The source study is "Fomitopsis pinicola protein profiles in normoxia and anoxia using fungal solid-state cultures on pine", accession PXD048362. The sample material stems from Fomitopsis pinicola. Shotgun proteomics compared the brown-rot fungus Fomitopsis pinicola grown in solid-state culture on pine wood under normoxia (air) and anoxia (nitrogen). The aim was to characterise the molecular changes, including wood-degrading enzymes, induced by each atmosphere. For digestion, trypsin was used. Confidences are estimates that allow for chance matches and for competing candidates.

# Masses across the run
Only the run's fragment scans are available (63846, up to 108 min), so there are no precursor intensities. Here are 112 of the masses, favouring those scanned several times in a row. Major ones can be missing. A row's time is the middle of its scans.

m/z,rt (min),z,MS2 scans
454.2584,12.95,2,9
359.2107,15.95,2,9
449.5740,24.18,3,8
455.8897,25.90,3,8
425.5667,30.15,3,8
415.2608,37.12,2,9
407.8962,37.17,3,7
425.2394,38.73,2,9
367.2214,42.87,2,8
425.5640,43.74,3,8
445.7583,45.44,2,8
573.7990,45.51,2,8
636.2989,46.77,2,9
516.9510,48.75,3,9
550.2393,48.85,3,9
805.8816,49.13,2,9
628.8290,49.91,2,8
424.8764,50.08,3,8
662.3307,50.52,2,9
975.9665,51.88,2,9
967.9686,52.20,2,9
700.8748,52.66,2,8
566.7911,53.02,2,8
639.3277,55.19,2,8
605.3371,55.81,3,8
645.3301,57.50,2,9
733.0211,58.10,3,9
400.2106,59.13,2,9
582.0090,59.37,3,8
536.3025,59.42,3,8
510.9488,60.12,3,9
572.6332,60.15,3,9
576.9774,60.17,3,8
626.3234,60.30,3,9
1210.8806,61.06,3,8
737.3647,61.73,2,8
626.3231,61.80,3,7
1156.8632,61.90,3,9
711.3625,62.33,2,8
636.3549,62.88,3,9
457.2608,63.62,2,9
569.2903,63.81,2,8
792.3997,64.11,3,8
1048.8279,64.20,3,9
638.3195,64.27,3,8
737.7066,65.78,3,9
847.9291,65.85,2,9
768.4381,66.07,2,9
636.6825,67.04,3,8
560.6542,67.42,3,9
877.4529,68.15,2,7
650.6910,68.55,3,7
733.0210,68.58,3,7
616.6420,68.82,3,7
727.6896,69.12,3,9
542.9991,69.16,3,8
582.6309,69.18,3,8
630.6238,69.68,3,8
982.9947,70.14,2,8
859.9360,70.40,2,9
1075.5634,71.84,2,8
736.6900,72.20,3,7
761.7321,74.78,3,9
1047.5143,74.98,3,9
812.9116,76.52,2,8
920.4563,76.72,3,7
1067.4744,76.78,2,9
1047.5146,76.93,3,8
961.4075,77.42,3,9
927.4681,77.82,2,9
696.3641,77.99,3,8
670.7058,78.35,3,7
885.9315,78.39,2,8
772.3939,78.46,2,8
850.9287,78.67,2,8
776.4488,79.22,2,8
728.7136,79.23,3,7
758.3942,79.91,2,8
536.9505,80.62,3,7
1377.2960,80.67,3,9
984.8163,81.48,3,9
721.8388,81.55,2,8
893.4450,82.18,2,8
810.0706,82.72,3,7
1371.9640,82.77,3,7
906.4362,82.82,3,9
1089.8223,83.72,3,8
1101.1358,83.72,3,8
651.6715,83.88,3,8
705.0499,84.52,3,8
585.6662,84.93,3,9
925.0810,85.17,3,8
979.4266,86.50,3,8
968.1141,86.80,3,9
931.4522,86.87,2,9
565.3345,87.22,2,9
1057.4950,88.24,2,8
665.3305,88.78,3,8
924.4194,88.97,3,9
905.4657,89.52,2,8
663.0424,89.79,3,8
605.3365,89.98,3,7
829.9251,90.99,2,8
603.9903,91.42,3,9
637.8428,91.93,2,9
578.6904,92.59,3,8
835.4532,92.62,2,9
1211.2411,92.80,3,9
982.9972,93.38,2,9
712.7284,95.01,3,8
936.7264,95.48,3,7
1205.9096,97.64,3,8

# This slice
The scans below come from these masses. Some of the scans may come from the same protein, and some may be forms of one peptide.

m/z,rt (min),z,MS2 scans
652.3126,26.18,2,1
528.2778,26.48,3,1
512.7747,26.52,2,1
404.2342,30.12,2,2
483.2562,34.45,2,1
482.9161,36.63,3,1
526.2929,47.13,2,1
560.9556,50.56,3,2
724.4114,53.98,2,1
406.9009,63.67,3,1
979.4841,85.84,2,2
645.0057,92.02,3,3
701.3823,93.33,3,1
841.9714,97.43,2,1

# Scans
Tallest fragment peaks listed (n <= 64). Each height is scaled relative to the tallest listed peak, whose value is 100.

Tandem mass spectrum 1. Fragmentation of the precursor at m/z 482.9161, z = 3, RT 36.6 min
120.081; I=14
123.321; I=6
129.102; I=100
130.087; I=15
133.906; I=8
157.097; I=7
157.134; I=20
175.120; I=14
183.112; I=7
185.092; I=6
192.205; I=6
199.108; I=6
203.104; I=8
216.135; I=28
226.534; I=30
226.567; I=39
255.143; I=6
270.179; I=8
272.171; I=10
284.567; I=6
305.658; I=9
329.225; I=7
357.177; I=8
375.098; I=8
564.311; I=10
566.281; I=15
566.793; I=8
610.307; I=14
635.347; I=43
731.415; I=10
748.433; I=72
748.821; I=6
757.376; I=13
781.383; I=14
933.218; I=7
Best hit: TTLSSSLFHNSPR - firm
Ion assignments:
566.28: y10 2+
175.12: y1
120.08: imm F
610.31: y5
757.38: y6
272.17: y2
305.66: y5 2+
203.10: b2
185.09: b2-H2O
255.14: y2-NH3

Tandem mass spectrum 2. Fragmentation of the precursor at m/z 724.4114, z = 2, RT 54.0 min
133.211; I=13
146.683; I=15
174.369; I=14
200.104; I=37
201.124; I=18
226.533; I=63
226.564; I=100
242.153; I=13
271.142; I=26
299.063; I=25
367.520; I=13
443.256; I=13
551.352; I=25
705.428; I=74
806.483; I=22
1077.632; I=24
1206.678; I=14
Best hit: AAVESALTPGPPLPK - good
Ion assignments:
705.43: y7
551.35: y5
1077.63: y11
806.48: y8
1206.68: y12
242.15: b3

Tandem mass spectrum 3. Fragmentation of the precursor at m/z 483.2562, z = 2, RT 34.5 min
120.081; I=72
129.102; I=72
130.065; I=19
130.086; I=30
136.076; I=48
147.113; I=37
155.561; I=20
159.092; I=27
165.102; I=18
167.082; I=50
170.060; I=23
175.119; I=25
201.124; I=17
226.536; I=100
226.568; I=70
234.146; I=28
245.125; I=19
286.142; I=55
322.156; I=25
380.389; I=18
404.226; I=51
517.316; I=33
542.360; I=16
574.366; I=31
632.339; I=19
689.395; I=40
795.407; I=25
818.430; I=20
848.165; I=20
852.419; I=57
Best hit: LGDYLAASR - firm
Ion assignments:
852.42: y8
286.14: b3
404.23: y4
136.08: imm Y
517.32: y5
795.41: y7
175.12: y1
245.13: y2-NH3

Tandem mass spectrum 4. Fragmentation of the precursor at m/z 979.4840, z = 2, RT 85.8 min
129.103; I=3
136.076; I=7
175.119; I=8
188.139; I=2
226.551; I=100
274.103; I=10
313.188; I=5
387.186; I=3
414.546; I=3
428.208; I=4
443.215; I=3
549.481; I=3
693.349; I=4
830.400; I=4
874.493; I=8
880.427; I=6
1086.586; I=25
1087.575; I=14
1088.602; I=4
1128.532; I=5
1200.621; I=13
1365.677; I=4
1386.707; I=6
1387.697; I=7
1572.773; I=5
Best hit: TGDIGQWNPDGTLSLIDR - good
Ion assignments:
1086.59: y10
1200.62: y11
274.10: b3
874.49: y8
175.12: y1
1386.71: y12
387.19: b4

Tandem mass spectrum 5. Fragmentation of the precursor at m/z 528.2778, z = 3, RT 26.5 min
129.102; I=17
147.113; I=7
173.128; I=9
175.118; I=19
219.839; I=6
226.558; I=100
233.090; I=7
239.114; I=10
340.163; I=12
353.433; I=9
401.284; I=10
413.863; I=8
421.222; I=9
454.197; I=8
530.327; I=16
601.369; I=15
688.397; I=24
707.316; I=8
Best hit: THTVVNNESAEIIR - firm
Ion assignments:
688.40: y6
175.12: y1
530.33: y4
601.37: y5
340.16: b3
239.11: b2
401.28: y3
421.22: b4-H2O

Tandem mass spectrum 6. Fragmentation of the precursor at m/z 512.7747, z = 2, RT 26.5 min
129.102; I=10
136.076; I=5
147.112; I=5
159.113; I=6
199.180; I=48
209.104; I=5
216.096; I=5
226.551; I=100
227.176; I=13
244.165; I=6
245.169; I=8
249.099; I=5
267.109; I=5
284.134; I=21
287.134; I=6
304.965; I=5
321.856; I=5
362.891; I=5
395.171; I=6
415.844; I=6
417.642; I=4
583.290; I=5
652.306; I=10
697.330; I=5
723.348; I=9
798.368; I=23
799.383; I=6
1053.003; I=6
Best hit: LITNAVEHAG - good
Ion assignments:
199.18: a2
798.37: y8
284.13: y3
227.18: b2
287.13: internal TNA
395.17: y4-H2O
697.33: y7
583.29: y6

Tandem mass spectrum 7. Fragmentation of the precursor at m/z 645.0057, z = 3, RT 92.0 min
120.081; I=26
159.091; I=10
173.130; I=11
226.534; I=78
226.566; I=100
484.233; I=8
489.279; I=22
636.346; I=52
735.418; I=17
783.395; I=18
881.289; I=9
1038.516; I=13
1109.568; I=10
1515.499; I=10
Best hit: AGVPGLSELADSTVFSQVR - good
Ion assignments:
636.35: y5
120.08: imm F
489.28: y4
735.42: y6
1038.52: y9
1109.57: y10

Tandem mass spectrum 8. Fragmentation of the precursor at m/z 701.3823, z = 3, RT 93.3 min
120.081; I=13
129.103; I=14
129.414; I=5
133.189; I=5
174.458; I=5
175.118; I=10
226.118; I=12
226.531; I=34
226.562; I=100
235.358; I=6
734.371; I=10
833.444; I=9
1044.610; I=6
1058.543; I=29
Best hit: AFKPTIMVGVPQVWEMIR - tentative
Ion assignments:
1058.54: y8
120.08: imm F
734.37: y5
175.12: y1
833.44: y6
1044.61: b10

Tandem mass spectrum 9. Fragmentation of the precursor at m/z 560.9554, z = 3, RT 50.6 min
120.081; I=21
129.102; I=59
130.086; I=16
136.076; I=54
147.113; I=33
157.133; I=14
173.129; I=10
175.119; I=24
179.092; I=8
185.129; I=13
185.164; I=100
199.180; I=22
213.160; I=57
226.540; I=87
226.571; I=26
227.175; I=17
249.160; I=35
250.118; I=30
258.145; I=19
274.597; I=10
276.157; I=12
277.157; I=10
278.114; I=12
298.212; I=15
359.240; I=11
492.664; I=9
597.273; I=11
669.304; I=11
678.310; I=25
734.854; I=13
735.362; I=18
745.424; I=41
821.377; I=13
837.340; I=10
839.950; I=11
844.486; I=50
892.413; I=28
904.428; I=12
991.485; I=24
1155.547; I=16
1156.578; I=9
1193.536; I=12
Best hit: IVIYDGKADDAMLEK - good
Ion assignments:
185.16: a2
129.10: y1-H2O
213.16: b2
136.08: imm Y
147.11: y1
892.41: y8
678.31: y12 2+
258.15: y2-H2O
735.36: y13 2+ isotope
130.09: y1-NH3
821.38: y7
734.85: y13 2+
276.16: y2
669.30: y12-H2O 2+

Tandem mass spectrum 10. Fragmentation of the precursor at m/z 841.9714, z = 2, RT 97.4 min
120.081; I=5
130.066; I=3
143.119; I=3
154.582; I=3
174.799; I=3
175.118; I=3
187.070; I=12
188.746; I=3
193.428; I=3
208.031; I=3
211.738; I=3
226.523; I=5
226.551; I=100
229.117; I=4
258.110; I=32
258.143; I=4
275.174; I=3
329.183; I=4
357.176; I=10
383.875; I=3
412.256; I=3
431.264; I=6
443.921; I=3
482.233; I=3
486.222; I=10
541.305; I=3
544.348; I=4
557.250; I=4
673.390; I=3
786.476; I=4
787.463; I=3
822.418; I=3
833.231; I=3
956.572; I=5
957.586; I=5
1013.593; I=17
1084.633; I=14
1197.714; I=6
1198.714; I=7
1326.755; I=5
Best hit: DAAVEIAGGLLELGVQK - firm
Ion assignments:
258.11: b3
1013.59: y10
1084.63: y11
187.07: b2
486.22: b5
357.18: b4
1198.71: y12 isotope
431.26: y4
1197.71: y12
1326.76: y13
956.57: y9
786.48: y7
258.14: y2-NH3
544.35: y5
229.12: internal VE
329.18: a4
673.39: y6
275.17: y2

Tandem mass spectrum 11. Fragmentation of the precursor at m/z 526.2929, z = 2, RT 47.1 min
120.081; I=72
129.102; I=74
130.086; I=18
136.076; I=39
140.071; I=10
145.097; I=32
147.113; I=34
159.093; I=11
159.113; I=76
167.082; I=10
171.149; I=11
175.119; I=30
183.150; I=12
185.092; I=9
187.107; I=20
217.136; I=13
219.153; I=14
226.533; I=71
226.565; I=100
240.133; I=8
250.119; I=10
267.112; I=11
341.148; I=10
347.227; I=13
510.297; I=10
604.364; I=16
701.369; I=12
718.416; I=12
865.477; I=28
Best hit: SVFNASVSIK - firm
Ion assignments:
159.11: a2
129.10: y1-H2O
120.08: imm F
147.11: y1
865.48: y8
187.11: b2
130.09: y1-NH3
604.36: y6
347.23: y3
701.37: y7-NH3
718.42: y7

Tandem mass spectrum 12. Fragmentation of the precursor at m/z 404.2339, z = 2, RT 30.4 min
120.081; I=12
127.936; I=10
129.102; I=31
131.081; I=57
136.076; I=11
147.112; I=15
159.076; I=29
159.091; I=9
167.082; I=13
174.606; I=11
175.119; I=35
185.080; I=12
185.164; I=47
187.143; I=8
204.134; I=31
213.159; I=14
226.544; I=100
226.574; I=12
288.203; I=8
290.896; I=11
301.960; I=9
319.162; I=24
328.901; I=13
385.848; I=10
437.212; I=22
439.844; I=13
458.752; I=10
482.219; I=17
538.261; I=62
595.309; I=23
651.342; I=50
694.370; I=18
Best hit: IVIYDGK - firm
Ion assignments:
185.16: a2
129.10: y1-H2O
204.13: y2
319.16: y3
595.31: y5
694.37: y6
482.22: y4
147.11: y1
213.16: b2
136.08: imm Y

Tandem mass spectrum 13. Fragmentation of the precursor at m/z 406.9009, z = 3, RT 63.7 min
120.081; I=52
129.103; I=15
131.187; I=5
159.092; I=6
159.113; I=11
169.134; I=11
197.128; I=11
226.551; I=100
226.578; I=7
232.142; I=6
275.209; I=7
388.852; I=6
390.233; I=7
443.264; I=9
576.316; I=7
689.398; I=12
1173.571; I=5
Best hit: FSVPVLWDKK - firm
Ion assignments:
120.08: imm F
129.10: y1-H2O
689.40: y5
443.26: y7 2+
275.21: y2
390.23: y3
576.32: y4
159.09: imm W

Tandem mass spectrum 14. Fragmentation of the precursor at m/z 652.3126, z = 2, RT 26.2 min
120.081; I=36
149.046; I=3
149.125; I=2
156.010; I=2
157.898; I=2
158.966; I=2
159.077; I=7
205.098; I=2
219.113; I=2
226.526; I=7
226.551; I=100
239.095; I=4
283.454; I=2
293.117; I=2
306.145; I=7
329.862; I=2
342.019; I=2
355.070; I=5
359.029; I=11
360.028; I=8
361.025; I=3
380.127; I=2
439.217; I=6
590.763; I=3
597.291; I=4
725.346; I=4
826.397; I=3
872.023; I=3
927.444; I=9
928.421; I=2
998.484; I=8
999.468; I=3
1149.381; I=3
Best hit: TGFATTQSAYEK - firm
Ion assignments:
120.08: imm F
927.44: y8
998.48: y9
306.15: b3
159.08: b2
439.22: y3
597.29: y5
725.35: y6
826.40: y7

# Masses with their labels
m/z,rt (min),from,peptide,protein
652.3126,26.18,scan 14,TGFATTQSAYEK,GST C-terminal domain-containing protein (S8EBU6)
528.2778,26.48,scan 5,THTVVNNESAEIIR,GST C-terminal domain-containing protein (S8EBU6)
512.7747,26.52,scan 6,LITNAVEHAG,Adenylyl cyclase-associated protein (S8ETS5)
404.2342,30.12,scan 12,IVIYDGK,AMP-dependent synthetase/ligase domain-containing protein (S8DUH5)
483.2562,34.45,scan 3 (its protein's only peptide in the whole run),LGDYLAASR,Palmitoyl-protein thioesterase 1 (S8FWI7) (rests on one peptide)
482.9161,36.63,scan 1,TTLSSSLFHNSPR,pH-response regulator protein palC (S8EMP8)
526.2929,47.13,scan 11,SVFNASVSIK,AMP-dependent synthetase/ligase domain-containing protein (S8DUH5)
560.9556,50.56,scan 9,IVIYDGKADDAMLEK,AMP-dependent synthetase/ligase domain-containing protein (S8DUH5)
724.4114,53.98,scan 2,AAVESALTPGPPLPK,pH-response regulator protein palC (S8EMP8)
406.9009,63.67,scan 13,FSVPVLWDKK,GST C-terminal domain-containing protein (S8EBU6)
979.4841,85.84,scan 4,TGDIGQWNPDGTLSLIDR,AMP-dependent synthetase/ligase domain-containing protein (S8DUH5)
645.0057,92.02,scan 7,AGVPGLSELADSTVFSQVR,AMP-dependent synthetase/ligase domain-containing protein (S8DUH5)
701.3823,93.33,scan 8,AFKPTIMVGVPQVWEMIR (uncertain),"AMP-dependent synthetase/ligase domain-containing protein (S8DUH5), if the peptide is right"
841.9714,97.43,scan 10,DAAVEIAGGLLELGVQK,AMP-dependent synthetase/ligase domain-containing protein (S8DUH5)

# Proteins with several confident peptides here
- Scans 1 and 2: 2 peptides of pH-response regulator protein palC (FOMPIDRAFT_1039937, S8EMP8, Fomitopsis schrenkii). These scans cover residues 96-108 and 234-248 of its 490 residues.
- Scans 4, 7, 9, 10, 11 and 12: 6 peptides of AMP-dependent synthetase/ligase domain-containing protein (FOMPIDRAFT_1025485, S8DUH5, Fomitopsis schrenkii). These scans cover residues 61-77, 151-165, 327-336, 338-356 and 476-493 of its 638 residues. Scan 8 may belong here too.
- Scans 5, 13 and 14: 3 peptides of GST C-terminal domain-containing protein (FOMPIDRAFT_1022961, S8EBU6, Fomitopsis schrenkii). These scans cover residues 161-184 and 230-241 of its 357 residues.